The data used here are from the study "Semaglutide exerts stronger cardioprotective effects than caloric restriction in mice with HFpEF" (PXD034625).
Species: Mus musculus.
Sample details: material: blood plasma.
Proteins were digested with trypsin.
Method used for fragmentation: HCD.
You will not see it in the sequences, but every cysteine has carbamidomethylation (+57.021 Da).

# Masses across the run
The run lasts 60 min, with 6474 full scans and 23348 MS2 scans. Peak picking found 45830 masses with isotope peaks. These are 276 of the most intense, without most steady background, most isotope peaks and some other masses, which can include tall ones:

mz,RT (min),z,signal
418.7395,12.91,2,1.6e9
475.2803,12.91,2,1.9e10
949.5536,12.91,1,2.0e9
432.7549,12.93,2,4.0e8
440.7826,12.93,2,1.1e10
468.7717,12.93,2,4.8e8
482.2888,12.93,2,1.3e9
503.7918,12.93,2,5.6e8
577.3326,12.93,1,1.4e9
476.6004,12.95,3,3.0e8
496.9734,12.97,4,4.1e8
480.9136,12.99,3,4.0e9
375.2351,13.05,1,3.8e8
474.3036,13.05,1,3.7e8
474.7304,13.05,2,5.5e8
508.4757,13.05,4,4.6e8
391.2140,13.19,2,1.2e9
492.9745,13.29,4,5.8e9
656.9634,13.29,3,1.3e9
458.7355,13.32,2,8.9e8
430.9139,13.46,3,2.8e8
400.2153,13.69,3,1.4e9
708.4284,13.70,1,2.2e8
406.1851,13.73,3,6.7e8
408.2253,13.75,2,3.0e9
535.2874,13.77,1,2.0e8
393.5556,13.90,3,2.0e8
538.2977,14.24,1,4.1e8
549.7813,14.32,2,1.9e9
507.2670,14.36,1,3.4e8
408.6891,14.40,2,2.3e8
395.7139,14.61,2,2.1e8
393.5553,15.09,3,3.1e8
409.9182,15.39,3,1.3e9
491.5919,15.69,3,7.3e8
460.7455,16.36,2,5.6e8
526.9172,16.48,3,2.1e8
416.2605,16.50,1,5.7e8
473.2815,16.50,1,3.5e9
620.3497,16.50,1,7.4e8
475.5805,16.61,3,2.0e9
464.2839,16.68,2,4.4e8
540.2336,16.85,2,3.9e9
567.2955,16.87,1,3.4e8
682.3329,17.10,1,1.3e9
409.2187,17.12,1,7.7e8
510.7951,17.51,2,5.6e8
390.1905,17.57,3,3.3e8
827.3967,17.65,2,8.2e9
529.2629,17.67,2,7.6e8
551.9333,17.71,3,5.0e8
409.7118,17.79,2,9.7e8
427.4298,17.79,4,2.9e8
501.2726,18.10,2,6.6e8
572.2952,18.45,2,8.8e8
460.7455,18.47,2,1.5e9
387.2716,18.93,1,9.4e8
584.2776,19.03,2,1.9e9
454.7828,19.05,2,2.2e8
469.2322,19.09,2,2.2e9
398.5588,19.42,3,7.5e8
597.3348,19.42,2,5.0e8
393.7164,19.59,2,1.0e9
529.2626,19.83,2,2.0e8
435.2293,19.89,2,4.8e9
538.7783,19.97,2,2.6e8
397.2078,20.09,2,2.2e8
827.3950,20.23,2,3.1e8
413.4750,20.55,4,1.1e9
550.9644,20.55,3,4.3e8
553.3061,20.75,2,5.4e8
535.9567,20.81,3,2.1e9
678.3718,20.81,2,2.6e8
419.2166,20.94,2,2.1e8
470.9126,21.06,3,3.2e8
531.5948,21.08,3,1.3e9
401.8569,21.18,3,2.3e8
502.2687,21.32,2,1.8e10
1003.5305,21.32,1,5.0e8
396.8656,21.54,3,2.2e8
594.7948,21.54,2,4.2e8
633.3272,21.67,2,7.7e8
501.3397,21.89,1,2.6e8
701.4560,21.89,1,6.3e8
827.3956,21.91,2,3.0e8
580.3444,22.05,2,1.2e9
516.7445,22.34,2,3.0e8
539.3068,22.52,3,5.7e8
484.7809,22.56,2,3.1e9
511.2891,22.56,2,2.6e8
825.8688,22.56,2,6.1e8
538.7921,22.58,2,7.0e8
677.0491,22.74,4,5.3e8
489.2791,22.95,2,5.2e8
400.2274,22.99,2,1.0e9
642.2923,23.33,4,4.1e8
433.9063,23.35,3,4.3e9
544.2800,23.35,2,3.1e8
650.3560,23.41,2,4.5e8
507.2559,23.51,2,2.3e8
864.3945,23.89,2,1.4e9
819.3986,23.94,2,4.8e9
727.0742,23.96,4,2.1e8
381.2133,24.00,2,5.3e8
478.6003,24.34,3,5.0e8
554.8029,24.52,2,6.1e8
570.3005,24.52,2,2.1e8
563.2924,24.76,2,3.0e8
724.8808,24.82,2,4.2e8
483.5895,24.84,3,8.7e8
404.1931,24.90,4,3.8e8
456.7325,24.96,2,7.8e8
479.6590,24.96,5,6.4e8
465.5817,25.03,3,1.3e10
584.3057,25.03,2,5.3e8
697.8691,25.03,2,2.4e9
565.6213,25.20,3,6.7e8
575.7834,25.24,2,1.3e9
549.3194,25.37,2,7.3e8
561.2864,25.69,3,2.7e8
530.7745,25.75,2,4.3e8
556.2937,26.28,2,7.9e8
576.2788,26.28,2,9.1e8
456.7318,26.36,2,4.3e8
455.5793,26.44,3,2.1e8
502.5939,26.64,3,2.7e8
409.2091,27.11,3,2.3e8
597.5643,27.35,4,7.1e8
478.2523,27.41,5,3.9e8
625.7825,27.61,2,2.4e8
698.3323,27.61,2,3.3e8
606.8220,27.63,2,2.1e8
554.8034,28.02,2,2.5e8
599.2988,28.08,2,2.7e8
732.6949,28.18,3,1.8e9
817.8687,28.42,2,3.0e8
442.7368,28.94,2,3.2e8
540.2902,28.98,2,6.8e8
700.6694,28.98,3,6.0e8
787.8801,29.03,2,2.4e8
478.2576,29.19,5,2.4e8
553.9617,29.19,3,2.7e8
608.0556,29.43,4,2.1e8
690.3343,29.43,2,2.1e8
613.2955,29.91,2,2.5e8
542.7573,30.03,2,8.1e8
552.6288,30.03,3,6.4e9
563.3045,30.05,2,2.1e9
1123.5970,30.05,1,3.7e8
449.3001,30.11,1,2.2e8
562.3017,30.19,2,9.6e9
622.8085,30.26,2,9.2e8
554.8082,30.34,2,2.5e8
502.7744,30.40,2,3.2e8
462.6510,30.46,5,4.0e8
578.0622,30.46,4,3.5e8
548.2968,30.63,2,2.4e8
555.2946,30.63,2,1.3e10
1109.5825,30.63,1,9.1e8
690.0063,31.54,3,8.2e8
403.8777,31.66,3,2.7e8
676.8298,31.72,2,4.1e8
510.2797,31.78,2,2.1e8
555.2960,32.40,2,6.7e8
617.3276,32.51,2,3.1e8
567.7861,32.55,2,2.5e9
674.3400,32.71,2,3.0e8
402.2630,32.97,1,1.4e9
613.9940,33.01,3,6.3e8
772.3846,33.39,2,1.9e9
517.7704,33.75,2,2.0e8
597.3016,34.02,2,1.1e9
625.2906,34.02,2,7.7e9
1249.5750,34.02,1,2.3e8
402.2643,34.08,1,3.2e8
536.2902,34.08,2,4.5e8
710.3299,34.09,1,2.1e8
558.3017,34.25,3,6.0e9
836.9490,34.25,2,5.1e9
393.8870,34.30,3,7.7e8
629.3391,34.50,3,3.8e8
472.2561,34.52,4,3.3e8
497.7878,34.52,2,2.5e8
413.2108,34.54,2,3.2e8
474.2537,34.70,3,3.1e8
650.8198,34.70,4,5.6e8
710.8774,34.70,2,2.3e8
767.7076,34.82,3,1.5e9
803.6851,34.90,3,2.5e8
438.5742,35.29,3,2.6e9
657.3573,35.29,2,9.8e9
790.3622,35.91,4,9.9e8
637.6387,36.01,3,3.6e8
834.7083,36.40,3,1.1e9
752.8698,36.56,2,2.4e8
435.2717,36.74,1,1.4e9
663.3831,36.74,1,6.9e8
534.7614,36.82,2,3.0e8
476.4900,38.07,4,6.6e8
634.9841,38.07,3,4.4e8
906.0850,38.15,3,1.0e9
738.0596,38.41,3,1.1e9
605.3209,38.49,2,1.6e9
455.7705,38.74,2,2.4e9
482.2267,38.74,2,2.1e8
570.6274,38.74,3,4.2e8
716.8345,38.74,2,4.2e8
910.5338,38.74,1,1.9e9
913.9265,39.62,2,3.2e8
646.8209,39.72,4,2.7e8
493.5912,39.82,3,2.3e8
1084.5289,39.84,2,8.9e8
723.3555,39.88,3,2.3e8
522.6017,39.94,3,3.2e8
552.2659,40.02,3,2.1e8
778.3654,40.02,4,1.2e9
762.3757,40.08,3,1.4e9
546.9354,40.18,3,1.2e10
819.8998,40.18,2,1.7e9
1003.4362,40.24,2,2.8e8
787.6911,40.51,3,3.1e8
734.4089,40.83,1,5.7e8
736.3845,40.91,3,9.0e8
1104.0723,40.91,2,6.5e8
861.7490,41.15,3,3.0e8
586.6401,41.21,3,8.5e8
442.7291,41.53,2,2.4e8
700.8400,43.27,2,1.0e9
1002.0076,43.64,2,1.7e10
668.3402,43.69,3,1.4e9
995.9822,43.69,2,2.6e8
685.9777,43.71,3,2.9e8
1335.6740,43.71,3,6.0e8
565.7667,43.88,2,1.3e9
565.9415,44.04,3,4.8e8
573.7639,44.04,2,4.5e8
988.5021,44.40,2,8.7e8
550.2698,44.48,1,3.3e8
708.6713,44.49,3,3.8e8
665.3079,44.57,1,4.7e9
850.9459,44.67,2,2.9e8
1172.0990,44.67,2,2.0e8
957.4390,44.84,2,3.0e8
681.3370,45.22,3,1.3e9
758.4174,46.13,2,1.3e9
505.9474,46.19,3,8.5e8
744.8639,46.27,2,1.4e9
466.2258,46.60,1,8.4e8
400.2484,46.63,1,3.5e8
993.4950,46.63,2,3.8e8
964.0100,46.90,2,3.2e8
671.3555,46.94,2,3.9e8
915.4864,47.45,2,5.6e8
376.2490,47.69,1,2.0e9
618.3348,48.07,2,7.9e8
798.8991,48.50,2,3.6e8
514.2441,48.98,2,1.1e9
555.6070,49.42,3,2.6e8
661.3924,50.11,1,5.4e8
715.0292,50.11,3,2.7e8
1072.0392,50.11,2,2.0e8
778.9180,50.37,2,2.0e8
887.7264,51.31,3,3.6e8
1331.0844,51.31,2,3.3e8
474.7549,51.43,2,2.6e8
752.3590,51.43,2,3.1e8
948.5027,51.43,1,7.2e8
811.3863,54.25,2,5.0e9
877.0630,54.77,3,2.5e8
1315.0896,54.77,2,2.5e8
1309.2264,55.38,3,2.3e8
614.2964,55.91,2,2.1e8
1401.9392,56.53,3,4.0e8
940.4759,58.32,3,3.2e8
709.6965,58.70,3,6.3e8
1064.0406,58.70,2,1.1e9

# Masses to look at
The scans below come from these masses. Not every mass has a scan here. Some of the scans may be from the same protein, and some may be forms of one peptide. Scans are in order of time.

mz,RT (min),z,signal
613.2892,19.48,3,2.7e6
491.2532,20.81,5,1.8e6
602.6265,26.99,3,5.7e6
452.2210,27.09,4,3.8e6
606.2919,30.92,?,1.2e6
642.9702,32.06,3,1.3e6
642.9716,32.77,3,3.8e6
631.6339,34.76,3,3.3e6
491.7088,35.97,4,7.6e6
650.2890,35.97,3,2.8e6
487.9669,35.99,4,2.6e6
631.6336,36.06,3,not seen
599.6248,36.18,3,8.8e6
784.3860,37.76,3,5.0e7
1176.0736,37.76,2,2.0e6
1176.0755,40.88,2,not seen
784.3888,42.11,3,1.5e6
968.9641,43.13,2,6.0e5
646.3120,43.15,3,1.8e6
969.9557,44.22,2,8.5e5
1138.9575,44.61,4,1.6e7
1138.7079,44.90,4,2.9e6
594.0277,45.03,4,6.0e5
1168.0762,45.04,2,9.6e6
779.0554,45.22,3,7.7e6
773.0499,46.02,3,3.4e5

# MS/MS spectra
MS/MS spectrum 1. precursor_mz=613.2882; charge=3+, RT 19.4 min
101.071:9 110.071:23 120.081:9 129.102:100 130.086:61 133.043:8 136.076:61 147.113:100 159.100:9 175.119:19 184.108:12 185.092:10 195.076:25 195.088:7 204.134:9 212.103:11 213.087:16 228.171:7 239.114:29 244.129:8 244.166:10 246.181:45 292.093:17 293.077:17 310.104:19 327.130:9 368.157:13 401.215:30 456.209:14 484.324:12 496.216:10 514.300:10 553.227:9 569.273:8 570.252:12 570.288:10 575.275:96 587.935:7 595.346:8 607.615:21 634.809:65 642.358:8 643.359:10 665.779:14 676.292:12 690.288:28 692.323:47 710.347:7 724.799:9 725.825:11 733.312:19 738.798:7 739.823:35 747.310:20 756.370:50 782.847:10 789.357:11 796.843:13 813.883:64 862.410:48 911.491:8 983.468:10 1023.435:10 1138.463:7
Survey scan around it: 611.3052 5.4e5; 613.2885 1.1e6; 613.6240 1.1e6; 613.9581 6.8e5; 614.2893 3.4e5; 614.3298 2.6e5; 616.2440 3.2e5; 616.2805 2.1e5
Peptide call: NPDKDERPW(diox)CYVVK [0.85]
Source protein: Hepatocyte growth factor activator serine protease (Hgfac, Q9R098)
Peak annotations: 147.11 = y1+; 246.18 = y2+; 983.47 = y7+; 570.29 = y8++; 634.81 = y9++; 692.32 = y10++; 756.37 = y11++; 813.88 = y12++; 862.41 = y13++; 575.28 = y13+++; 212.10 = b2+; 327.13 = b3+; 570.25 = b5+; 665.78 = b10++; 747.31 = b11++; 796.84 = b12++; 129.10 = y1-H2O+; 130.09 = y1-NH3+; 228.17 = y2-H2O+; 195.08 = b2-NH3+; 310.10 = b3-NH3+; 553.23 = b5-NH3+; 738.80 = b11-NH3++; 184.11 = a2+; 607.62 = precursor-NH3+++; 185.09 = int PD-CO; 213.09 = int PD; 244.13 = int DK; 456.21 = int PDKD; 133.04 = imm C(cam); 136.08 = imm Y

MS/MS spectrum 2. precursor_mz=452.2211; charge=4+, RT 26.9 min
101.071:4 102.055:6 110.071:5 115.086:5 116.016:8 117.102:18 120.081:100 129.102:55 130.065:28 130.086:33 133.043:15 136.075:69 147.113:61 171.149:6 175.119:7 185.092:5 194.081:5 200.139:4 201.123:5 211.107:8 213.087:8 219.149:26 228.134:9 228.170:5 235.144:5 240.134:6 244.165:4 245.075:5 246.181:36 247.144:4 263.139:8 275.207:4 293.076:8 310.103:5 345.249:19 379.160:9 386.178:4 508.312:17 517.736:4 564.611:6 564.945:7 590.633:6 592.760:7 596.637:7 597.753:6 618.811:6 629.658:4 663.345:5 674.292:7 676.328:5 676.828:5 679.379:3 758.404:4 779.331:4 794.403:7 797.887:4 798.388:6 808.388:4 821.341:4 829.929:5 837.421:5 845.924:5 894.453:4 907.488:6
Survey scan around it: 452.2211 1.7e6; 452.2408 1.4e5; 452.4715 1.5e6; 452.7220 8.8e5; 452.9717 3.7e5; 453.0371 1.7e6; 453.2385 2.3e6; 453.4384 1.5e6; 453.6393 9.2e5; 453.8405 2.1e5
Relative to scan 1, this peptide measures about 31.99 Da lighter. The peaks in common include scan 1's y1+ and y2+. Shifted by that mass, divided by the ion's charge: scan 1's y9++ to 618.81, y10++ to 676.33, y12++ to 797.89, y13+++ to 564.61.
Peptide call: NPDKDERPWCYVVK [0.99]
Source protein: Hepatocyte growth factor activator serine protease (Hgfac, Q9R098)
Peak annotations: 147.11 = y1+; 246.18 = y2+; 345.25 = y3+; 508.31 = y4+; 618.81 = y9++; 676.33 = y10++; 797.89 = y12++; 564.61 = y13+++; 129.10 = y1-H2O+; 130.09 = y1-NH3+; 228.17 = y2-H2O+; 310.10 = b3-NH3+; 102.06 = imm E; 133.04 = imm C(cam); 136.08 = imm Y; 564.95 = y13+++ isotope; 676.83 = y10++ isotope; 798.39 = y12++ isotope

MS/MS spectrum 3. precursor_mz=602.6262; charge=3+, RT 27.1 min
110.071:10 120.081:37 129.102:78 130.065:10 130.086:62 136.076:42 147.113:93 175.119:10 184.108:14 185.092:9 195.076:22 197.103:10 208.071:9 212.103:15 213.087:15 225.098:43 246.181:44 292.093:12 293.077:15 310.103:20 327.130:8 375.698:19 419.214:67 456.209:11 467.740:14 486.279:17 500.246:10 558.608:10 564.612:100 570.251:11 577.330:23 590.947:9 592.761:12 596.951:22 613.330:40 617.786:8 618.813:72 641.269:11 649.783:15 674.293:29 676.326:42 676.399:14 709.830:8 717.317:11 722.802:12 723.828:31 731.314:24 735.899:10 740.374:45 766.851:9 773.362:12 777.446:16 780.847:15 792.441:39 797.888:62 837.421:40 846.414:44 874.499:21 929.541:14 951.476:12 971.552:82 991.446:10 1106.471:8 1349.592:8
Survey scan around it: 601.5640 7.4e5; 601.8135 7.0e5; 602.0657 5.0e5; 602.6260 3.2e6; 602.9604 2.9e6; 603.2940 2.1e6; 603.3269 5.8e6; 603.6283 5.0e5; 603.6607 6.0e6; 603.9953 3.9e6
Same neutral mass as scan 2, at another charge and at about the same time. Shared peaks include that scan's y1+, y2+, y9++, y10++, y12++ and y13+++.
Peptide call: NPDKDERPWCYVVK [0.99]
Source protein: Hepatocyte growth factor activator serine protease (Hgfac, Q9R098)
Peak annotations: 147.11 = y1+; 246.18 = y2+; 951.48 = y7+; 618.81 = y9++; 676.33 = y10++; 740.37 = y11++; 797.89 = y12++; 846.41 = y13++; 564.61 = y13+++; 212.10 = b2+; 327.13 = b3+; 570.25 = b5+; 649.78 = b10++; 731.31 = b11++; 780.85 = b12++; 129.10 = y1-H2O+; 130.09 = y1-NH3+; 195.08 = b2-NH3+; 310.10 = b3-NH3+; 641.27 = b10-NH3++; 722.80 = b11-NH3++; 184.11 = a2+; 596.95 = precursor-NH3+++; 185.09 = int PD-CO; 213.09 = int PD; 456.21 = int PDKD; 136.08 = imm Y
Probably mixed in: SHLDRIDPPTVTITSR [z=3] - 175.12 = y1+; 225.10 = b2+; 577.33 = y5+; 676.40 = y6+; 777.45 = y7+; 837.42 = b7+; 874.50 = y8+; 971.55 = y9+

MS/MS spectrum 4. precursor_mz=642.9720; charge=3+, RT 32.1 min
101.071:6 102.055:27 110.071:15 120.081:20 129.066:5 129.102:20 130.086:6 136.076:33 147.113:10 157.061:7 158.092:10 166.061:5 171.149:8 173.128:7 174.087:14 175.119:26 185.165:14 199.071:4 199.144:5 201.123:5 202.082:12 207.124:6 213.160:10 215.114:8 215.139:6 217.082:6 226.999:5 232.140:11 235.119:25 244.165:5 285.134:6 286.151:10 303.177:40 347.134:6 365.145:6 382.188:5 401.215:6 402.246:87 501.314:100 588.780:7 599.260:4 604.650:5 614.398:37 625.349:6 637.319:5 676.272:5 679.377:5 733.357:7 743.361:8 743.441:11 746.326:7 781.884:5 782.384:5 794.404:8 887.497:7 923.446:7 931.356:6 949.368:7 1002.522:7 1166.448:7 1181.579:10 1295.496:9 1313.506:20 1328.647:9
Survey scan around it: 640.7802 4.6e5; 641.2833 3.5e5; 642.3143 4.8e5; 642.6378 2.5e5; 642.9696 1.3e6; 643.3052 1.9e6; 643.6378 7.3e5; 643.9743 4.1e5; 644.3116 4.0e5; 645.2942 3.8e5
Peptide call: none found

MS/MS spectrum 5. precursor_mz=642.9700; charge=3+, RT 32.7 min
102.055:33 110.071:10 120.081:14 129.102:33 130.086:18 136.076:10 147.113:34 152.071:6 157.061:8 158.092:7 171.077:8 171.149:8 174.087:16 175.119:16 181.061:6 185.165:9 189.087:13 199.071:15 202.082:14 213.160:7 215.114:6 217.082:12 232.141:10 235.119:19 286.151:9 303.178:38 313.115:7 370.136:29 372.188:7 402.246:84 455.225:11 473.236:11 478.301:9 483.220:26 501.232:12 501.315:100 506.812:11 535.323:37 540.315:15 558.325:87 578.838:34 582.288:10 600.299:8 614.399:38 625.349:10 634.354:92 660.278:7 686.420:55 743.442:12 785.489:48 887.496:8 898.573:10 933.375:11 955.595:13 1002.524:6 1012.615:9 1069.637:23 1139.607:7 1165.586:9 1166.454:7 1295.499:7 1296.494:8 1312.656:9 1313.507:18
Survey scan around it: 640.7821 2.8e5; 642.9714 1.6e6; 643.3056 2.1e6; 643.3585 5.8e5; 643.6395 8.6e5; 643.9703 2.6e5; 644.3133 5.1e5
Peptide call: NSYP(ox)HFYDGSEIVVAGR [0.40] or NSYPH(ox)FYDGSEIVVAGR [0.35]
The site of the modification is ambiguous.
Source protein: Inter-alpha-trypsin inhibitor heavy chain H3 (Itih3, Q61704), if the peptide is right
Peak annotations (best match): 175.12 = y1+; 232.14 = y2+; 303.18 = y3+; 402.25 = y4+; 501.32 = y5+; 614.40 = y6+; 743.44 = y7+; 887.50 = y9+; 1002.52 = y10+; 1165.59 = y11+; 1312.66 = y12+; 202.08 = b2+; 1313.51 = b11+; 158.09 = y1-NH3+; 215.11 = y2-NH3+; 286.15 = y3-NH3+; 1166.45 = b10-H2O+; 1295.50 = b11-H2O+; 174.09 = a2+; 102.06 = imm E; 110.07 = imm H; 120.08 = imm F; 136.08 = imm Y; 1296.49 = b11-H2O+ isotope

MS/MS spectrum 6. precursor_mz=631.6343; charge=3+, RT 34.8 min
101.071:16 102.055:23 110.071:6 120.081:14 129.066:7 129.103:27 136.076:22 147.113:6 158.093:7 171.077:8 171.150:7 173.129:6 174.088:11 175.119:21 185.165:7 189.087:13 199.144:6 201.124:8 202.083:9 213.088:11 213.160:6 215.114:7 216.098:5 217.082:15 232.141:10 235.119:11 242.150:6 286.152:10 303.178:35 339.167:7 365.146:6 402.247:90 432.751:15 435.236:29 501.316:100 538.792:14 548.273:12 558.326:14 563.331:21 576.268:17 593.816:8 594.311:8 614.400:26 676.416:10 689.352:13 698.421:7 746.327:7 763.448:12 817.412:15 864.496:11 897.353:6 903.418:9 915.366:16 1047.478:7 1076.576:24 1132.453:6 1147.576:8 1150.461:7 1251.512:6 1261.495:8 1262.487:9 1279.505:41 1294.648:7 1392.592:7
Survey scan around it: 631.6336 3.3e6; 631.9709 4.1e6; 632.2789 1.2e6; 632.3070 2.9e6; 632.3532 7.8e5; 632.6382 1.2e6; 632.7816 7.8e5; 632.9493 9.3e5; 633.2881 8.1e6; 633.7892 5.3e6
Peptide call: NSYPHFYD(-h2o)GSEIVVAGR [0.55] or NSYPHFYDGS(-h2o)EIVVAGR [0.30]
The site of the modification is ambiguous.
Source protein: Inter-alpha-trypsin inhibitor heavy chain H3 (Itih3, Q61704)
Peak annotations (best match): 175.12 = y1+; 232.14 = y2+; 303.18 = y3+; 402.25 = y4+; 501.32 = y5+; 614.40 = y6+; 1147.58 = y11+; 1294.65 = y12+; 202.08 = b2+; 365.15 = b3+; 746.33 = b6+; 1150.46 = b10+; 1279.51 = b11+; 1392.59 = b12+; 158.09 = y1-NH3+; 215.11 = y2-NH3+; 286.15 = y3-NH3+; 1132.45 = b10-H2O+; 1261.50 = b11-H2O+; 1262.49 = b11-NH3+; 174.09 = a2+; 1251.51 = a11+; 101.07 = int AG-CO; 129.07 = int AG; 171.15 = int VV-CO; 185.17 = int IV-CO; 189.09 = int SE-CO; 199.14 = int VV; 213.16 = int IV; 217.08 = int SE; 235.12 = int PH; 102.06 = imm E; 110.07 = imm H; 120.08 = imm F; 136.08 = imm Y

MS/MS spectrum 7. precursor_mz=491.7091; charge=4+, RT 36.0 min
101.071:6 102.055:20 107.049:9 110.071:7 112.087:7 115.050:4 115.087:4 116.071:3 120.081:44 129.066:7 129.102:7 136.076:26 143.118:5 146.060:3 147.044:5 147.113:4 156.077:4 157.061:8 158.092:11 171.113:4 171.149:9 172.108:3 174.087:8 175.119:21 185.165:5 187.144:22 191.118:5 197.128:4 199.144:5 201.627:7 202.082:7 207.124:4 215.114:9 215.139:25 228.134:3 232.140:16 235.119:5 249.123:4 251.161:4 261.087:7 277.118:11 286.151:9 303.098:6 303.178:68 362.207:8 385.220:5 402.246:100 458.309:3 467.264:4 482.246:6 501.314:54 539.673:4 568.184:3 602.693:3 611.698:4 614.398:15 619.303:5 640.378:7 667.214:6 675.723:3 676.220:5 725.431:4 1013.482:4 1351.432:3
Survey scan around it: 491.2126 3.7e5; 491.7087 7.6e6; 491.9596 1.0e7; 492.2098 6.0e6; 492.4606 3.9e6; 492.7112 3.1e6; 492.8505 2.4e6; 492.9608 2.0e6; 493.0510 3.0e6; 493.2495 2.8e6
Peptide call: NSYPHFYDGSEIVVAGR with an iron(III) ion in place of three protons (+52.911 Da) (unlocalised) [0.40]
Source protein: Inter-alpha-trypsin inhibitor heavy chain H3 (Itih3, Q61704), if the peptide is right
Peak annotations: 175.12 = y1+; 232.14 = y2+; 303.18 = y3+; 402.25 = y4+; 201.63 = y4++; 501.31 = y5+; 251.16 = y5++; 614.40 = y6+; 202.08 = b2+; 158.09 = y1-NH3+; 215.11 = y2-NH3+; 286.15 = y3-NH3+; 385.22 = y4-NH3+; 725.43 = y7-H2O+; 174.09 = a2+; 101.07 = int AG-CO; 129.07 = int AG; 143.12 = int VA-CO; 171.11 = int VA; 171.15 = int VV-CO; 199.14 = int VV; 207.12 = int PH-CO; 228.13 = int VAG; 235.12 = int PH; 102.06 = imm E; 110.07 = imm H; 112.09 = imm R-NH3; 120.08 = imm F; 136.08 = imm Y

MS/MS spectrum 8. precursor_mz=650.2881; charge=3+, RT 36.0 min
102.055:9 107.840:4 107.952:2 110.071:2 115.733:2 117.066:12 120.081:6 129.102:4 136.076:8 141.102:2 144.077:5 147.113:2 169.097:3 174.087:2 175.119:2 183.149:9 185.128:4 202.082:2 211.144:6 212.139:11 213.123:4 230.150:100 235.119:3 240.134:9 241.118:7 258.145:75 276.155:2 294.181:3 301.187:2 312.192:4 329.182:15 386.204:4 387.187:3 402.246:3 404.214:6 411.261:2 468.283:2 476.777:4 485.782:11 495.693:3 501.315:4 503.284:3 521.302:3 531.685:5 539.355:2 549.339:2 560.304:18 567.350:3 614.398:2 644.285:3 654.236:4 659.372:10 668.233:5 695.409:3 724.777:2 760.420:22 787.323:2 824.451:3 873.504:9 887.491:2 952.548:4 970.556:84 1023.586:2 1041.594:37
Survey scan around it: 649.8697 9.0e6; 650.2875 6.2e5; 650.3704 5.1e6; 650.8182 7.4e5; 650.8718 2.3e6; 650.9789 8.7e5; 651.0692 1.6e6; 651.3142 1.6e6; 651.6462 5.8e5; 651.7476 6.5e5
Peptide call: NSYPHFYDGSEIVVAGR with a calcium ion in place of two protons (+37.947 Da); the site is not settled [0.40]
Source protein: Inter-alpha-trypsin inhibitor heavy chain H3 (Itih3, Q61704), if the peptide is right
Peak annotations: 175.12 = y1+; 402.25 = y4+; 501.32 = y5+; 614.40 = y6+; 887.49 = y9+; 202.08 = b2+; 531.69 = b8++; 668.23 = b11++; 724.78 = b12++; 174.09 = a2+; 644.29 = precursor-H2O+++; 102.06 = imm E; 110.07 = imm H; 120.08 = imm F; 136.08 = imm Y

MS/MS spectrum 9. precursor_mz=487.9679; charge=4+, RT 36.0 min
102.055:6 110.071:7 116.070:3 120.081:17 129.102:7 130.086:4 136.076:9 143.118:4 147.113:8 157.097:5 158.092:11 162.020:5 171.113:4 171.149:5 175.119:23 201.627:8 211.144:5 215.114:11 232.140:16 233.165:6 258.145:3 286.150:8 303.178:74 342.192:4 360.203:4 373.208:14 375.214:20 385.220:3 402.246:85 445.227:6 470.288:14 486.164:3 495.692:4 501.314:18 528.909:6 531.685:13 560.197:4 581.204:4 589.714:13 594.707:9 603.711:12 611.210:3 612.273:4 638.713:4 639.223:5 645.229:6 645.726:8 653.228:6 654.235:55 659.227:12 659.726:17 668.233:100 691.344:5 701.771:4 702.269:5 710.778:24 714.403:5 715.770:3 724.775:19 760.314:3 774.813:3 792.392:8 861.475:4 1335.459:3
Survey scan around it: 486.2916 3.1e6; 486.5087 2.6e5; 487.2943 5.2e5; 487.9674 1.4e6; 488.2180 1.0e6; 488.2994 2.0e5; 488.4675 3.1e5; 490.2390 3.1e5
Peptide call: NSYPHFYDGSEIVVAGR and a calcium ion in place of two protons (+37.947 Da), position not fixed by the fragments [0.90]
Source protein: Inter-alpha-trypsin inhibitor heavy chain H3 (Itih3, Q61704)
Peak annotations: 175.12 = y1+; 232.14 = y2+; 303.18 = y3+; 402.25 = y4+; 201.63 = y4++; 501.31 = y5+; 528.91 = y14+++; 612.27 = y16+++; 531.69 = b8++; 560.20 = b9++; 603.71 = b10++; 1335.46 = b11+; 668.23 = b11++; 724.78 = b12++; 158.09 = y1-NH3+; 215.11 = y2-NH3+; 286.15 = y3-NH3+; 385.22 = y4-NH3+; 594.71 = b10-H2O++; 659.23 = b11-H2O++; 659.73 = b11-NH3++; 715.77 = b12-H2O++; 143.12 = int VA-CO; 171.11 = int VA; 102.06 = imm E; 110.07 = imm H; 120.08 = imm F; 136.08 = imm Y

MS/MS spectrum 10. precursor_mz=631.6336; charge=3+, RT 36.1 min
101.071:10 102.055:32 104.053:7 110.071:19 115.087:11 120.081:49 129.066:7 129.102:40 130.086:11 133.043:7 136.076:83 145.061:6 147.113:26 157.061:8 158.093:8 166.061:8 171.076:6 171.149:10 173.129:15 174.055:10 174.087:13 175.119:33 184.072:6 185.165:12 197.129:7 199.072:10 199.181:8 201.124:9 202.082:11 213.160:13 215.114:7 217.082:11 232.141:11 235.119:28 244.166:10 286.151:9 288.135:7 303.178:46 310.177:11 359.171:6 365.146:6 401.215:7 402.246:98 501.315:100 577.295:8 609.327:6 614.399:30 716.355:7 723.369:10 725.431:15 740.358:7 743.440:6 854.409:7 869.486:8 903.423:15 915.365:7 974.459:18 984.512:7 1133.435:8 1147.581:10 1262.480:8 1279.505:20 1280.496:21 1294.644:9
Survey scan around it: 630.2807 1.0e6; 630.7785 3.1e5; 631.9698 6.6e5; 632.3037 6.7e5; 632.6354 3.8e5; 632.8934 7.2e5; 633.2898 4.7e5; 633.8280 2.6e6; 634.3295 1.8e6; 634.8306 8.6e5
Compared with scan 9, this peptide measures about 55.96 Da lighter. The peaks in common include that scan's y1+, y2+, y3+, y4+ and y5+. Moved by the same mass: that scan's b11+ to 1279.51.
Peptide call: NSYPHFYDGS(-h2o)EIVVAGR [0.60] or NSYPHFYD(-h2o)GSEIVVAGR [0.20] or NSYPHFYDGSE(-h2o)IVVAGR [0.05]
The site of the modification is ambiguous.
Source protein: Inter-alpha-trypsin inhibitor heavy chain H3 (Itih3, Q61704)
Peak annotations (best match): 175.12 = y1+; 232.14 = y2+; 303.18 = y3+; 402.25 = y4+; 501.32 = y5+; 614.40 = y6+; 743.44 = y7+; 869.49 = y9+; 984.51 = y10+; 1147.58 = y11+; 1294.64 = y12+; 716.36 = y13++; 202.08 = b2+; 365.15 = b3+; 1279.51 = b11+; 158.09 = y1-NH3+; 215.11 = y2-NH3+; 286.15 = y3-NH3+; 725.43 = y7-H2O+; 184.07 = b2-H2O+; 1133.44 = b10-NH3+; 1262.48 = b11-NH3+; 174.09 = a2+; 101.07 = int AG-CO; 129.07 = int AG; 171.08 = int S(-h2o)E-CO; 185.17 = int IV-CO; 199.07 = int S(-h2o)E; 213.16 = int IV; 235.12 = int PH; 102.06 = imm E; 110.07 = imm H; 120.08 = imm F; 136.08 = imm Y

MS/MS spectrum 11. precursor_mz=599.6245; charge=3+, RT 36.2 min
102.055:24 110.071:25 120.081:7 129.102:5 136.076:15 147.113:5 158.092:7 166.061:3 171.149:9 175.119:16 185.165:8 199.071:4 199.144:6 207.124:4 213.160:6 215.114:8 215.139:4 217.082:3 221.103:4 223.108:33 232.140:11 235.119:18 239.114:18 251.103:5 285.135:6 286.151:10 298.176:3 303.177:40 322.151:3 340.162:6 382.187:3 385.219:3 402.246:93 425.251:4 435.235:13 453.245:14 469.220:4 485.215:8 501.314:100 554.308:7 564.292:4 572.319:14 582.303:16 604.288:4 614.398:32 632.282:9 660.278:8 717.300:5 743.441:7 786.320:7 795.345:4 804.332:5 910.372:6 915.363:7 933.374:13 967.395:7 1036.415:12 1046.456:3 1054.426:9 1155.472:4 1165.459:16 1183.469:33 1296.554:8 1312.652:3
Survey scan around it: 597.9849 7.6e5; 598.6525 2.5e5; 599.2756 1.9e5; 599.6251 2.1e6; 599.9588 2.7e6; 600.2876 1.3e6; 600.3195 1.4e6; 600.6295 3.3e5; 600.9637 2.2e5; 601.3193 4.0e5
Against scan 9, the neutral mass is about 151.99 Da lighter. Shared peaks include that scan's y1+, y2+, y3+, y4+ and y5+. Moved by the same mass: scan 9's b11+ to 1183.47 (b10+ here).
Peptide call: SYPHFYDGSEIVVAGR [0.99]
Source protein: Inter-alpha-trypsin inhibitor heavy chain H3 (Itih3, Q61704)
Peak annotations: 175.12 = y1+; 232.14 = y2+; 303.18 = y3+; 402.25 = y4+; 501.31 = y5+; 614.40 = y6+; 743.44 = y7+; 1312.65 = y12+; 251.10 = b2+; 485.22 = b4+; 632.28 = b5+; 795.35 = b6+; 910.37 = b7+; 967.40 = b8+; 1054.43 = b9+; 1183.47 = b10+; 1296.55 = b11+; 158.09 = y1-NH3+; 215.11 = y2-NH3+; 286.15 = y3-NH3+; 385.22 = y4-NH3+; 1036.42 = b9-H2O+; 1165.46 = b10-H2O+; 223.11 = a2+; 604.29 = a5+; 1155.47 = a10+; 171.15 = int VV-CO; 185.17 = int IV-CO; 199.07 = int SE-H2O; 199.14 = int VV; 207.12 = int PH-CO; 213.16 = int IV; 217.08 = int SE; 235.12 = int PH; 285.14 = int HF; 382.19 = int PHF; 660.28 = int PHFYD; 717.30 = int PHFYDG; 102.06 = imm E; 110.07 = imm H; 120.08 = imm F; 136.08 = imm Y

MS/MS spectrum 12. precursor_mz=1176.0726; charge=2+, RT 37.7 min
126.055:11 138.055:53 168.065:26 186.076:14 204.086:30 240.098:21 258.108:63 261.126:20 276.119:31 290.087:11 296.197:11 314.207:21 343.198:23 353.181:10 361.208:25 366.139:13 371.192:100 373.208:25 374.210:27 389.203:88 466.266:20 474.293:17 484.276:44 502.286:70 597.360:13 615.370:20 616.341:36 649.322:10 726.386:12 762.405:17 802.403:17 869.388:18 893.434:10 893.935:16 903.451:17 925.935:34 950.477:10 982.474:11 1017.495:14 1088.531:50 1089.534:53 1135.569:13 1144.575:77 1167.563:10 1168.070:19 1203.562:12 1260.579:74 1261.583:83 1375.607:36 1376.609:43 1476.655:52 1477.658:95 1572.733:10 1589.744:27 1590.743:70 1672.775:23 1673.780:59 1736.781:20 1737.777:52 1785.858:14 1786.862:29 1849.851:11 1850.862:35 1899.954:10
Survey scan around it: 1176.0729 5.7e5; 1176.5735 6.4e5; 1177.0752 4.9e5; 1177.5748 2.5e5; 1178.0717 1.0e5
Peptide call: STSIIIM(ox)LTDGDANTGESRPEK [0.99]
Source protein: Inter-alpha-trypsin inhibitor heavy chain H3 (Itih3, Q61704)
Peak annotations: 373.21 = y3+; 616.34 = y5+; 802.40 = y7+; 903.45 = y8+; 1017.50 = y9+; 1088.53 = y10+; 1203.56 = y11+; 1260.58 = y12+; 1375.61 = y13+; 1476.66 = y14+; 1589.74 = y15+; 1736.78 = y16+; 1849.85 = y17+; 276.12 = b3+; 389.20 = b4+; 502.29 = b5+; 615.37 = b6+; 762.41 = b7+; 1672.78 = y16-CH4SO+; 1785.86 = y17-CH4SO+; 258.11 = b3-H2O+; 371.19 = b4-H2O+; 484.28 = b5-H2O+; 597.36 = b6-H2O+; 361.21 = a4+; 474.29 = a5+; 1167.56 = precursor-NH3++; 261.13 = int IM(ox); 296.20 = int SII-H2O; 314.21 = int SII; 374.21 = int IIM(ox); 1089.53 = y10+ isotope; 1168.07 = precursor-NH3++ isotope; 1261.58 = y12+ isotope; 1376.61 = y13+ isotope; 1786.86 = y17-CH4SO+ isotope

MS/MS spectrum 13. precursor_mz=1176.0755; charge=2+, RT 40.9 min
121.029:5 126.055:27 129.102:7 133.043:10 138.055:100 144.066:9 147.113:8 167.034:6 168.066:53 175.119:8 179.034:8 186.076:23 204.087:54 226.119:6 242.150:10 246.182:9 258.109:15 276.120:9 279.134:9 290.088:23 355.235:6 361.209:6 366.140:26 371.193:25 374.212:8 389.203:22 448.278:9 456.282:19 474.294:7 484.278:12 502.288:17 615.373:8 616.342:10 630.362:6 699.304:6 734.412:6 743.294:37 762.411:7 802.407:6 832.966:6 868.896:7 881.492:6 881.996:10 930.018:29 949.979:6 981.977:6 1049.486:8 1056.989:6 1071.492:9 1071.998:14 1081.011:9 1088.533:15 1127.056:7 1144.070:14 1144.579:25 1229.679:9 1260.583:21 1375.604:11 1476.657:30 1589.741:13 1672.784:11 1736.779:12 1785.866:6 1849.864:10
Same precursor as scan 12, but 3 min later. Recurring here: that scan's y7+, y10+, y12+, y13+, y14+, y15+, y16+ and y17+.
Peptide call: STSIIIM(ox)LTDGDANTGESRPEK [0.99]
Source protein: Inter-alpha-trypsin inhibitor heavy chain H3 (Itih3, Q61704)
Peak annotations: 147.11 = y1+; 616.34 = y5+; 802.41 = y7+; 1088.53 = y10+; 1260.58 = y12+; 1375.60 = y13+; 1476.66 = y14+; 1589.74 = y15+; 1736.78 = y16+; 868.90 = y16++; 1849.86 = y17+; 981.98 = y18++; 276.12 = b3+; 389.20 = b4+; 502.29 = b5+; 615.37 = b6+; 762.41 = b7+; 129.10 = y1-H2O+; 1672.78 = y16-CH4SO+; 1785.87 = y17-CH4SO+; 949.98 = y18-CH4SO++; 258.11 = b3-H2O+; 371.19 = b4-H2O+; 484.28 = b5-H2O+; 361.21 = a4+; 474.29 = a5+; 734.41 = a7+; 1144.07 = precursor-CH4SO++; 374.21 = int IIM(ox); 1144.58 = precursor-CH4SO++ isotope

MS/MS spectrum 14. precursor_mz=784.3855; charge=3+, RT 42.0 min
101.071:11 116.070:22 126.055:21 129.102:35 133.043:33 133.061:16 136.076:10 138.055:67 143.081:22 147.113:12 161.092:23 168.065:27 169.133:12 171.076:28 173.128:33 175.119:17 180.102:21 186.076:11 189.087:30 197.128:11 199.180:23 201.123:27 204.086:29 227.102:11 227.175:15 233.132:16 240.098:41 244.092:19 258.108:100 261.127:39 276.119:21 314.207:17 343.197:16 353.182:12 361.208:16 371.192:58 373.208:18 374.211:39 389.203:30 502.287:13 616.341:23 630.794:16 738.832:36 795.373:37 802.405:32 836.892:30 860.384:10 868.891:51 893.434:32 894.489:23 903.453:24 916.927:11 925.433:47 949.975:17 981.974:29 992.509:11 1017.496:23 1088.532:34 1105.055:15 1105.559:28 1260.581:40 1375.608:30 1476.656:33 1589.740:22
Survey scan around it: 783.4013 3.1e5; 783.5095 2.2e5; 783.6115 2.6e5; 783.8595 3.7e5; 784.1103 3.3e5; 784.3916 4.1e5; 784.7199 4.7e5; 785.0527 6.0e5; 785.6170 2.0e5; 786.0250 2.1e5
Same neutral mass as scan 13, at another charge. Shared peaks include that scan's y7+, y10+, y12+, y13+, y14+, y15+, y16++ and y18++.
Peptide call: STSIIIM(ox)LTDGDANTGESRPEK [0.99]
Source protein: Inter-alpha-trypsin inhibitor heavy chain H3 (Itih3, Q61704)
Peak annotations: 147.11 = y1+; 373.21 = y3+; 616.34 = y5+; 802.41 = y7+; 903.45 = y8+; 1017.50 = y9+; 1088.53 = y10+; 1260.58 = y12+; 630.79 = y12++; 1375.61 = y13+; 1476.66 = y14+; 738.83 = y14++; 1589.74 = y15+; 795.37 = y15++; 868.89 = y16++; 925.43 = y17++; 981.97 = y18++; 189.09 = b2+; 276.12 = b3+; 389.20 = b4+; 502.29 = b5+; 129.10 = y1-H2O+; 836.89 = y16-CH4SO++; 860.38 = y16-NH3++; 893.43 = y17-CH4SO++; 916.93 = y17-NH3++; 949.98 = y18-CH4SO++; 171.08 = b2-H2O+; 258.11 = b3-H2O+; 371.19 = b4-H2O+; 161.09 = a2+; 361.21 = a4+; 173.13 = int SI-CO; 199.18 = int II-CO; 201.12 = int SI; 227.10 = int PE; 227.18 = int II; 233.13 = int IM(ox)-CO; 244.09 = int GDA; 261.13 = int IM(ox); 314.21 = int SII; 374.21 = int IIM(ox)

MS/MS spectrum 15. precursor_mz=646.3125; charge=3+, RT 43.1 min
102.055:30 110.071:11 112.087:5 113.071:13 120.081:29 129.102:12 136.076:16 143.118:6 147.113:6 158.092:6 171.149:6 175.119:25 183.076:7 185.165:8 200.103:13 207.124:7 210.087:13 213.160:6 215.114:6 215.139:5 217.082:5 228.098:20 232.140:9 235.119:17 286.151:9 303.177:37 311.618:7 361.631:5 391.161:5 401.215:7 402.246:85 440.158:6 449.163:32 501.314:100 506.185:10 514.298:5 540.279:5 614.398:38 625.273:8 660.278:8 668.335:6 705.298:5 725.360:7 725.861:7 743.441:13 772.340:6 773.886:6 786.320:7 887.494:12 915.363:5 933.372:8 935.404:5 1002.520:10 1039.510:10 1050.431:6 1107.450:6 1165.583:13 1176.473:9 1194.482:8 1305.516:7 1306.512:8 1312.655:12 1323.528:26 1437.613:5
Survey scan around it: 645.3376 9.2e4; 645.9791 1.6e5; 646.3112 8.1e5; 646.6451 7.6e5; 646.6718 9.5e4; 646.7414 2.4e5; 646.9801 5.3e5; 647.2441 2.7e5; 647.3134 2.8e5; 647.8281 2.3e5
Against scan 9, the neutral mass is about 11.93 Da lighter. Recurring here: that scan's y1+, y2+, y3+, y4+ and y5+. Moved by the same mass: that scan's b11+ to 1323.53.
Peptide call: (+26)-NSYPHFYDGSEIVVAGR [0.85]
Source protein: Inter-alpha-trypsin inhibitor heavy chain H3 (Itih3, Q61704)
Peak annotations: 175.12 = y1+; 232.14 = y2+; 303.18 = y3+; 402.25 = y4+; 501.31 = y5+; 614.40 = y6+; 743.44 = y7+; 887.49 = y9+; 1002.52 = y10+; 1165.58 = y11+; 1312.66 = y12+; 725.36 = y13++; 773.89 = y14++; 228.10 = b2+; 391.16 = b3+; 625.27 = b5+; 772.34 = b6+; 935.40 = b7+; 1050.43 = b8+; 1107.45 = b9+; 1194.48 = b10+; 1323.53 = b11+; 158.09 = y1-NH3+; 215.11 = y2-NH3+; 286.15 = y3-NH3+; 210.09 = b2-H2O+; 1176.47 = b10-H2O+; 1305.52 = b11-H2O+; 1306.51 = b11-NH3+; 113.07 = a1+; 200.10 = a2+; 185.17 = int IV-CO; 207.12 = int PH-CO; 213.16 = int IV; 217.08 = int SE; 235.12 = int PH; 660.28 = int PHFYD; 102.06 = imm E; 110.07 = imm H; 112.09 = imm R-NH3; 120.08 = imm F; 136.08 = imm Y; 725.86 = y13++ isotope

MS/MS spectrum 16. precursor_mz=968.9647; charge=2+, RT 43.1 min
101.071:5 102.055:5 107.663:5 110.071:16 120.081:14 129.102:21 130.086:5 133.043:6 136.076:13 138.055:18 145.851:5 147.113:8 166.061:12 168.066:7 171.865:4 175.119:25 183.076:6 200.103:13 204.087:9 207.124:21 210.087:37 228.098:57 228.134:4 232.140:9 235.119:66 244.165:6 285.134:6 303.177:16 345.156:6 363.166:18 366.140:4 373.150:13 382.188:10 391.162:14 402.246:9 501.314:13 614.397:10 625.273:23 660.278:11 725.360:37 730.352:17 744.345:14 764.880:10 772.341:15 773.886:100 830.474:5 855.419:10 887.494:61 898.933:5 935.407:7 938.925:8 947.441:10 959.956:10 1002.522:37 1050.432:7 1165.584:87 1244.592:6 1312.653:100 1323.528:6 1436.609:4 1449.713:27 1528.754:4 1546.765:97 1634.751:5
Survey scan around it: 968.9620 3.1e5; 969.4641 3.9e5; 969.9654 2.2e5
Same neutral mass as scan 15, at another charge and at about the same time. The peaks in common include scan 15's y5+, y6+, y9+, y10+, y11+, y12+, y13++ and y14++.
Peptide call: (+26)-NSYPHFYDGSEIVVAGR [0.85]
Source protein: Inter-alpha-trypsin inhibitor heavy chain H3 (Itih3, Q61704)
Peak annotations: 175.12 = y1+; 232.14 = y2+; 303.18 = y3+; 402.25 = y4+; 501.31 = y5+; 614.40 = y6+; 830.47 = y8+; 887.49 = y9+; 1002.52 = y10+; 1165.58 = y11+; 1312.65 = y12+; 1449.71 = y13+; 725.36 = y13++; 1546.77 = y14+; 773.89 = y14++; 855.42 = y15++; 898.93 = y16++; 228.10 = b2+; 391.16 = b3+; 625.27 = b5+; 772.34 = b6+; 935.41 = b7+; 1050.43 = b8+; 1323.53 = b11+; 1436.61 = b12+; 1634.75 = b14+; 1528.75 = y14-H2O+; 764.88 = y14-H2O++; 210.09 = b2-H2O+; 373.15 = b3-H2O+; 200.10 = a2+; 363.17 = a3+; 744.35 = a6+; 959.96 = precursor-H2O++; 207.12 = int PH-CO; 228.13 = int VAG; 235.12 = int PH; 285.13 = int HF; 382.19 = int PHF; 660.28 = int PHFYD; 102.06 = imm E; 110.07 = imm H; 120.08 = imm F; 136.08 = imm Y

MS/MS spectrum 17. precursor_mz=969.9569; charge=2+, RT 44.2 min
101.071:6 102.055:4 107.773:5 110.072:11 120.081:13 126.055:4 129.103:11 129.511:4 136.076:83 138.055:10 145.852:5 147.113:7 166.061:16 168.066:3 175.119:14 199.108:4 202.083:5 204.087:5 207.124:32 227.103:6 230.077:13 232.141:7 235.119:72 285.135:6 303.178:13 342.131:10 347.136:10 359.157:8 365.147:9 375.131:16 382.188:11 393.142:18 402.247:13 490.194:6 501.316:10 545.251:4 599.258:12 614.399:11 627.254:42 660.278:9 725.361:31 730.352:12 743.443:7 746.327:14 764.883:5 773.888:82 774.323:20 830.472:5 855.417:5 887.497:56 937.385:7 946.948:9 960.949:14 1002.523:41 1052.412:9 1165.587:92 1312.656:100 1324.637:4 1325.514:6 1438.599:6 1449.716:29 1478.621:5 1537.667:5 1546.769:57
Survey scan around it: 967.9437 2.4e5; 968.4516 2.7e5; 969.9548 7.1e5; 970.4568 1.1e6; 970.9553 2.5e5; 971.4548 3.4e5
Compared with scan 15, this peptide measures about 1.98 Da heavier. The peaks in common include that scan's y6+, y7+, y9+, y10+, y11+, y12+, y13++ and y14++. Moved by the same mass: that scan's b2+ to 230.08, b3+ to 393.14, b5+ to 627.25, b6+ to 774.32, b7+ to 937.39.
Peptide call: (fo)-NSYPHFYDGSEIVVAGR [0.55] or NS(fo)YPHFYDGSEIVVAGR [0.30]
The site of the modification is ambiguous.
Source protein: Inter-alpha-trypsin inhibitor heavy chain H3 (Itih3, Q61704)
Peak annotations (best match): 175.12 = y1+; 232.14 = y2+; 303.18 = y3+; 402.25 = y4+; 501.32 = y5+; 614.40 = y6+; 743.44 = y7+; 830.47 = y8+; 887.50 = y9+; 1002.52 = y10+; 1165.59 = y11+; 1312.66 = y12+; 1449.72 = y13+; 725.36 = y13++; 1546.77 = y14+; 773.89 = y14++; 855.42 = y15++; 230.08 = b2+; 393.14 = b3+; 490.19 = b4+; 627.25 = b5+; 774.32 = b6+; 937.39 = b7+; 1052.41 = b8+; 1325.51 = b11+; 1438.60 = b12+; 1537.67 = b13+; 764.88 = y14-H2O++; 375.13 = b3-H2O+; 202.08 = a2+; 365.15 = a3+; 599.26 = a5+; 746.33 = a6+; 960.95 = precursor-H2O++; 207.12 = int PH-CO; 235.12 = int PH; 285.14 = int HF; 382.19 = int PHF; 545.25 = int YPHF; 660.28 = int PHFYD; 102.06 = imm E; 110.07 = imm H; 120.08 = imm F; 136.08 = imm Y

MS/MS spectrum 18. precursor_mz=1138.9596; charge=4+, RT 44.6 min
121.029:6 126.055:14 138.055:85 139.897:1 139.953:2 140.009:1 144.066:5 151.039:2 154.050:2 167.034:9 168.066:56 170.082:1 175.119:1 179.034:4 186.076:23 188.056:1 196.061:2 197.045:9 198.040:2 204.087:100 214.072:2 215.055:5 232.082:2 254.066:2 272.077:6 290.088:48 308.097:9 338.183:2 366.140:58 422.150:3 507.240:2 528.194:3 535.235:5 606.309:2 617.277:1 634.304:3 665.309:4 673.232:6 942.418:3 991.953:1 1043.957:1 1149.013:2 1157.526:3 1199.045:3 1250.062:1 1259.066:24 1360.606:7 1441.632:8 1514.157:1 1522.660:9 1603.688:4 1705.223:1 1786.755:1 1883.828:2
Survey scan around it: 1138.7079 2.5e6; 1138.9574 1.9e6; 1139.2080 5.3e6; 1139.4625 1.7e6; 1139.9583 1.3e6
Peptide call: FCNIVPTEHCFLGN(HexNAc4Hex5NeuGc2)GTEYR as its M+2 isotope [0.90]
Source protein: Hepatocyte growth factor activator serine protease (Hgfac, Q9R098)
Peak annotations: 175.12 = y1+; 338.18 = y2+; 422.15 = b3+; 535.24 = b4+; 634.30 = b5+; 617.28 = b5-NH3+; 507.24 = a4+; 606.31 = a5+; 138.06 = HexNAc fragment oxonium; 144.07 = HexNAc fragment oxonium; 168.07 = HexNAc-2H2O oxonium; 186.08 = HexNAc-H2O oxonium; 204.09 = HexNAc oxonium; 290.09 = NeuGc-H2O oxonium; 308.10 = NeuGc oxonium; 366.14 = HexHexNAc oxonium; 528.19 = Hex2HexNAc oxonium; 1157.53 = Y0++; 1259.07 = Y1++; 1360.61 = Y2++; 1441.63 = Y3++; 1522.66 = Y4++; 1603.69 = Y5++

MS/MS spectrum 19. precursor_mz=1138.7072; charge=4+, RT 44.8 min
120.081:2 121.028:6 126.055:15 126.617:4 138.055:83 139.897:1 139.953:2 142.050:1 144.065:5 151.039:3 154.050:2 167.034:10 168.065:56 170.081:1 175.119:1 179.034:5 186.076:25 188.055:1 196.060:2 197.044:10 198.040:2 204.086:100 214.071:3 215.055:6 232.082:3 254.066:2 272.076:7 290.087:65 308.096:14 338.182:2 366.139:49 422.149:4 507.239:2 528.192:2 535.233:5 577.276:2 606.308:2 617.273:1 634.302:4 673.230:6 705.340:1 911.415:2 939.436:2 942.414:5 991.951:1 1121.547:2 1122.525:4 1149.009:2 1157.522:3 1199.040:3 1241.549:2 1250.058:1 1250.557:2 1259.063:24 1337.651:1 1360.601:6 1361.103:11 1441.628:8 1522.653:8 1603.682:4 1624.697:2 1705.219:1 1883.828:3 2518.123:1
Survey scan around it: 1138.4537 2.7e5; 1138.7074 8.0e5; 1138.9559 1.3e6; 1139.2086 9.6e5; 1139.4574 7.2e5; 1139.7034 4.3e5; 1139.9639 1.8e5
Peptide call: FCNIVPTEHCFLGN(HexNAc4Hex5NeuGc2)GTEYR as its M+1 isotope [0.90]
Source protein: Hepatocyte growth factor activator serine protease (Hgfac, Q9R098)
Peak annotations: 175.12 = y1+; 338.18 = y2+; 422.15 = b3+; 535.23 = b4+; 634.30 = b5+; 617.27 = b5-NH3+; 507.24 = a4+; 606.31 = a5+; 138.06 = HexNAc fragment oxonium; 144.07 = HexNAc fragment oxonium; 168.07 = HexNAc-2H2O oxonium; 186.08 = HexNAc-H2O oxonium; 204.09 = HexNAc oxonium; 290.09 = NeuGc-H2O oxonium; 308.10 = NeuGc oxonium; 366.14 = HexHexNAc oxonium; 528.19 = Hex2HexNAc oxonium; 1157.52 = Y0++; 1259.06 = Y1++; 1360.60 = Y2++; 1441.63 = Y3++; 1522.65 = Y4++; 1603.68 = Y5++; 120.08 = imm F; 1361.10 = Y2++ isotope

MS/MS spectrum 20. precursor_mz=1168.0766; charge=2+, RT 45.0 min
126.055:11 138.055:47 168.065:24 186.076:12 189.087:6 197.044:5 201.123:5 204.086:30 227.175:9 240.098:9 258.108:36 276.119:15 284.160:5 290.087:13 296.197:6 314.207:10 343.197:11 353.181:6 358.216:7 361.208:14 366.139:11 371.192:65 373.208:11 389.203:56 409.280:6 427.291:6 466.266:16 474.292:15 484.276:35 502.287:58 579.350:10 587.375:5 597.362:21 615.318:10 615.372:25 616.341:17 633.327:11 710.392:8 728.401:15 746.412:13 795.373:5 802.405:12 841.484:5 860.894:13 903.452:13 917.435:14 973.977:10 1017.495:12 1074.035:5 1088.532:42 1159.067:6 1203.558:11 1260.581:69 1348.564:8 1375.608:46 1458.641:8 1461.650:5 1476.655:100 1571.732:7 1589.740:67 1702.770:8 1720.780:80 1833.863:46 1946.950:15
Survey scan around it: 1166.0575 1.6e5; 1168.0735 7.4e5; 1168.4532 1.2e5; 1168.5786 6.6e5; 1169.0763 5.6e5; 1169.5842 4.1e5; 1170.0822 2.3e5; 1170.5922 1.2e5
Compared with scan 12, the neutral mass is about 15.99 Da lighter. Shared peaks include scan 12's y8+, y9+, y10+, y11+, y12+, y13+, y14+ and y15+. Moved by the same mass: that scan's b7+ to 746.41, y16+ to 1720.78, y17+ to 1833.86.
Peptide call: STSIIIMLTDGDANTGESRPEK [0.99]
Source protein: Inter-alpha-trypsin inhibitor heavy chain H3 (Itih3, Q61704)
Peak annotations: 373.21 = y3+; 616.34 = y5+; 802.41 = y7+; 903.45 = y8+; 1017.50 = y9+; 1088.53 = y10+; 1203.56 = y11+; 1260.58 = y12+; 1375.61 = y13+; 1476.66 = y14+; 1589.74 = y15+; 795.37 = y15++; 1720.78 = y16+; 860.89 = y16++; 1833.86 = y17+; 917.44 = y17++; 1946.95 = y18+; 973.98 = y18++; 1074.04 = y20++; 189.09 = b2+; 276.12 = b3+; 389.20 = b4+; 502.29 = b5+; 615.37 = b6+; 746.41 = b7+; 1458.64 = y14-H2O+; 1571.73 = y15-H2O+; 258.11 = b3-H2O+; 371.19 = b4-H2O+; 484.28 = b5-H2O+; 597.36 = b6-H2O+; 728.40 = b7-H2O+; 841.48 = b8-H2O+; 1702.77 = b17-NH3+; 361.21 = a4+; 474.29 = a5+; 587.38 = a6+; 1159.07 = precursor-H2O++; 201.12 = int SI; 227.18 = int II; 296.20 = int SII-H2O; 314.21 = int SII; 358.22 = int IIM; 427.29 = int SIII

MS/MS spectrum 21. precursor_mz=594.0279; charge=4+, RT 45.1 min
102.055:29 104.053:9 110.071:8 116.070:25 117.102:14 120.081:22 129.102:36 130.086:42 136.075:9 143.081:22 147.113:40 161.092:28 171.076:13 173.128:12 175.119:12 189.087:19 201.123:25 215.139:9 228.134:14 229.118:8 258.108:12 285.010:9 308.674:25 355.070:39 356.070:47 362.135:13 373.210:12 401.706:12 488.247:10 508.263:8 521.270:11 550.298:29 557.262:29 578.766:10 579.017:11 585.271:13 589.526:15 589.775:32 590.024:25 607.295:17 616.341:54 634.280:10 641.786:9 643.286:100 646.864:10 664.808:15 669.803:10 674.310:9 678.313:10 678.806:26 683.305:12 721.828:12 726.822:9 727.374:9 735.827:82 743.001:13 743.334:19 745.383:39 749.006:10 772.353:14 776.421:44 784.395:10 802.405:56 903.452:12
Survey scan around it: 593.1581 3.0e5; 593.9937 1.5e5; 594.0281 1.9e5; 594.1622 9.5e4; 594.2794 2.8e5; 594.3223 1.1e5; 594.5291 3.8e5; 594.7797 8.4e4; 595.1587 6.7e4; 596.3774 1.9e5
Peptide call: STSIIIMLTDGDANTGESRPEK plus a calcium ion in place of two protons (+37.947 Da), site not determined [0.40]
Source protein: Inter-alpha-trypsin inhibitor heavy chain H3 (Itih3, Q61704), if the peptide is right
Peak annotations: 147.11 = y1+; 373.21 = y3+; 616.34 = y5+; 308.67 = y5++; 745.38 = y6+; 802.41 = y7+; 401.71 = y7++; 903.45 = y8+; 189.09 = b2+; 129.10 = y1-H2O+; 130.09 = y1-NH3+; 727.37 = y6-H2O+; 784.40 = y7-H2O+; 171.08 = b2-H2O+; 258.11 = b3-H2O+; 161.09 = a2+; 589.53 = precursor-H2O++++; 589.78 = precursor-NH3++++; 102.06 = imm E; 104.05 = imm M; 590.02 = precursor-NH3++++ isotope

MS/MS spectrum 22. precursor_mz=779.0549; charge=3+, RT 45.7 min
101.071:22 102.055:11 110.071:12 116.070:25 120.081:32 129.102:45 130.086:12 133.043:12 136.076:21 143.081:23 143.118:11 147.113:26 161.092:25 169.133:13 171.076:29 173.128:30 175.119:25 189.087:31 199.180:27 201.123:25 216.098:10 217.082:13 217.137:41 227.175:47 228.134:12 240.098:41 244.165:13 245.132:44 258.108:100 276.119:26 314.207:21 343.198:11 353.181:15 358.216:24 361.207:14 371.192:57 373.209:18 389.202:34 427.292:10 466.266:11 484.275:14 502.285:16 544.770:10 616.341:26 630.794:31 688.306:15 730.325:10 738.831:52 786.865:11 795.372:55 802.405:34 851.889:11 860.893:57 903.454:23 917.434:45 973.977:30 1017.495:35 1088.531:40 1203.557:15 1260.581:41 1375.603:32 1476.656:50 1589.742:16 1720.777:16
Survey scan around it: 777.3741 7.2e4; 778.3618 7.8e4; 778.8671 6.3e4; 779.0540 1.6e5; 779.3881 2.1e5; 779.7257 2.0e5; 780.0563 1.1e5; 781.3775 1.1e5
The same neutral mass as scan 20, in a different charge state. The peaks in common include scan 20's y13+, y14+, y15+, y15++, y16+, y16++, y17++ and y18++.
Peptide call: STSIIIMLTDGDANTGESRPEK [0.99]
Source protein: Inter-alpha-trypsin inhibitor heavy chain H3 (Itih3, Q61704)
Peak annotations: 147.11 = y1+; 373.21 = y3+; 616.34 = y5+; 802.41 = y7+; 903.45 = y8+; 1017.50 = y9+; 1088.53 = y10+; 544.77 = y10++; 1203.56 = y11+; 1260.58 = y12+; 630.79 = y12++; 1375.60 = y13+; 688.31 = y13++; 1476.66 = y14+; 738.83 = y14++; 1589.74 = y15+; 795.37 = y15++; 1720.78 = y16+; 860.89 = y16++; 917.43 = y17++; 973.98 = y18++; 189.09 = b2+; 276.12 = b3+; 389.20 = b4+; 502.29 = b5+; 129.10 = y1-H2O+; 130.09 = y1-NH3+; 730.33 = y14-NH3++; 786.87 = y15-NH3++; 851.89 = y16-H2O++; 171.08 = b2-H2O+; 258.11 = b3-H2O+; 371.19 = b4-H2O+; 484.28 = b5-H2O+; 161.09 = a2+; 361.21 = a4+; 173.13 = int SI-CO; 199.18 = int II-CO; 201.12 = int SI; 216.10 = int NT; 217.08 = int TD; 217.14 = int IM-CO; 227.18 = int II; 245.13 = int IM; 314.21 = int SII; 358.22 = int IIM; 427.29 = int SIII; 102.06 = imm E

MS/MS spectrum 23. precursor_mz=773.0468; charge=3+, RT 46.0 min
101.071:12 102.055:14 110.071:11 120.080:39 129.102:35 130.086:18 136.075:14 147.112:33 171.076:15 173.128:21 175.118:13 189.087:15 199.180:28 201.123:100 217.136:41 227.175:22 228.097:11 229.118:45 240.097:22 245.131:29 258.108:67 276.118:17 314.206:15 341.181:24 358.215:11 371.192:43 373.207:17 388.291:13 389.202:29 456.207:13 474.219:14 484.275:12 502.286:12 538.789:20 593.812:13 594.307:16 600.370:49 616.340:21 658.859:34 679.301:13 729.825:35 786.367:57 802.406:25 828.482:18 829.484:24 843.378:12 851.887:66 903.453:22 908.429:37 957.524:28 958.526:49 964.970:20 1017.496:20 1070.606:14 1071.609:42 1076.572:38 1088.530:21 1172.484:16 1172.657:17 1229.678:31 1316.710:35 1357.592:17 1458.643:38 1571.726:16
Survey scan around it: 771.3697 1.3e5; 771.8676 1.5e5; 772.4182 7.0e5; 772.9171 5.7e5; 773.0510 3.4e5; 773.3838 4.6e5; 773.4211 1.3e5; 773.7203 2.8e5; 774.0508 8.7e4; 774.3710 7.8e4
Peptide call: STSIIIMLTD(-h2o)GDANTGESRPEK [0.45] or STSIIIMLTDGD(-h2o)ANTGESRPEK [0.45]
The site of the modification is ambiguous.
Source protein: Inter-alpha-trypsin inhibitor heavy chain H3 (Itih3, Q61704)
Peak annotations (best match): 147.11 = y1+; 373.21 = y3+; 616.34 = y5+; 802.41 = y7+; 903.45 = y8+; 1017.50 = y9+; 1088.53 = y10+; 1357.59 = y13+; 679.30 = y13++; 1458.64 = y14+; 729.83 = y14++; 1571.73 = y15+; 786.37 = y15++; 851.89 = y16++; 908.43 = y17++; 964.97 = y18++; 189.09 = b2+; 276.12 = b3+; 389.20 = b4+; 502.29 = b5+; 129.10 = y1-H2O+; 130.09 = y1-NH3+; 843.38 = y16-NH3++; 171.08 = b2-H2O+; 258.11 = b3-H2O+; 371.19 = b4-H2O+; 484.28 = b5-H2O+; 173.13 = int SI-CO; 199.18 = int II-CO; 201.12 = int SI; 217.14 = int IM-CO; 227.18 = int II; 245.13 = int IM; 314.21 = int SII; 358.22 = int IIM; 102.06 = imm E

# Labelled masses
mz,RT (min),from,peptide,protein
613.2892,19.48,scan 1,NPDKDERPW(diox)CYVVK,Hgfac
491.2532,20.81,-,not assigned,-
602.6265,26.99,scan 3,NPDKDERPWCYVVK,Hgfac
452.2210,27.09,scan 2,NPDKDERPWCYVVK,Hgfac
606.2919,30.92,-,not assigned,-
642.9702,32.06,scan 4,not assigned,-
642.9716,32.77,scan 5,NSYP(ox)HFYDGSEIVVAGR (only a guess),"Itih3, if the peptide is right"
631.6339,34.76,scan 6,NSYPHFYD(-h2o)GSEIVVAGR (site uncertain),Itih3
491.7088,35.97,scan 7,NSYPHFYDGSEIVVAGR with an iron(III) ion in place of three protons (+52.911 Da); the site is not settled (only a guess),"Itih3, if the peptide is right"
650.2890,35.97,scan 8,"NSYPHFYDGSEIVVAGR, carrying a calcium ion in place of two protons (+37.947 Da) at an undetermined site (only a guess)","Itih3, if the peptide is right"
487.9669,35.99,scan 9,"NSYPHFYDGSEIVVAGR, carrying a calcium ion in place of two protons (+37.947 Da) at an undetermined site",Itih3
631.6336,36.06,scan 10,NSYPHFYDGS(-h2o)EIVVAGR (site uncertain),Itih3
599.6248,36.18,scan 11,SYPHFYDGSEIVVAGR,Itih3
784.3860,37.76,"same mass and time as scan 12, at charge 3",STSIIIM(ox)LTDGDANTGESRPEK,Itih3
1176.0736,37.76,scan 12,STSIIIM(ox)LTDGDANTGESRPEK,Itih3
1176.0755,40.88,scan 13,STSIIIM(ox)LTDGDANTGESRPEK,Itih3
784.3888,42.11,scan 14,STSIIIM(ox)LTDGDANTGESRPEK,Itih3
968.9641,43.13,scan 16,(+26)-NSYPHFYDGSEIVVAGR,Itih3
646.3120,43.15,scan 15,(+26)-NSYPHFYDGSEIVVAGR,Itih3
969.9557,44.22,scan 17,(fo)-NSYPHFYDGSEIVVAGR (site uncertain),Itih3
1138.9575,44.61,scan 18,FCNIVPTEHCFLGN(HexNAc4Hex5NeuGc2)GTEYR as its M+2 isotope,Hgfac
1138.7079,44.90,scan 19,FCNIVPTEHCFLGN(HexNAc4Hex5NeuGc2)GTEYR as its M+1 isotope,Hgfac
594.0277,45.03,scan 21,"STSIIIMLTDGDANTGESRPEK, carrying a calcium ion in place of two protons (+37.947 Da) at an undetermined site (only a guess)","Itih3, if the peptide is right"
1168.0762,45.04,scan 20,STSIIIMLTDGDANTGESRPEK,Itih3
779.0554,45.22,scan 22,STSIIIMLTDGDANTGESRPEK,Itih3
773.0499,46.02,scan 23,STSIIIMLTD(-h2o)GDANTGESRPEK (site uncertain),Itih3

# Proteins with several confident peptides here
- Scans 1, 2, 3, 18 and 19: 2 peptides of Hepatocyte growth factor activator serine protease (Hgfac, Q9R098). These scans cover residues 274-292 and 337-350 of its 653 residues.
- Scans 6, 9, 10, 11, 12, 13, 14, 15, 16, 17, 20, 22 and 23: 3 peptides of Inter-alpha-trypsin inhibitor heavy chain H3 (Itih3, Q61704). These scans cover residues 386-407 and 490-506 of its 889 residues. Scans 5, 7, 8 and 21 may belong here too.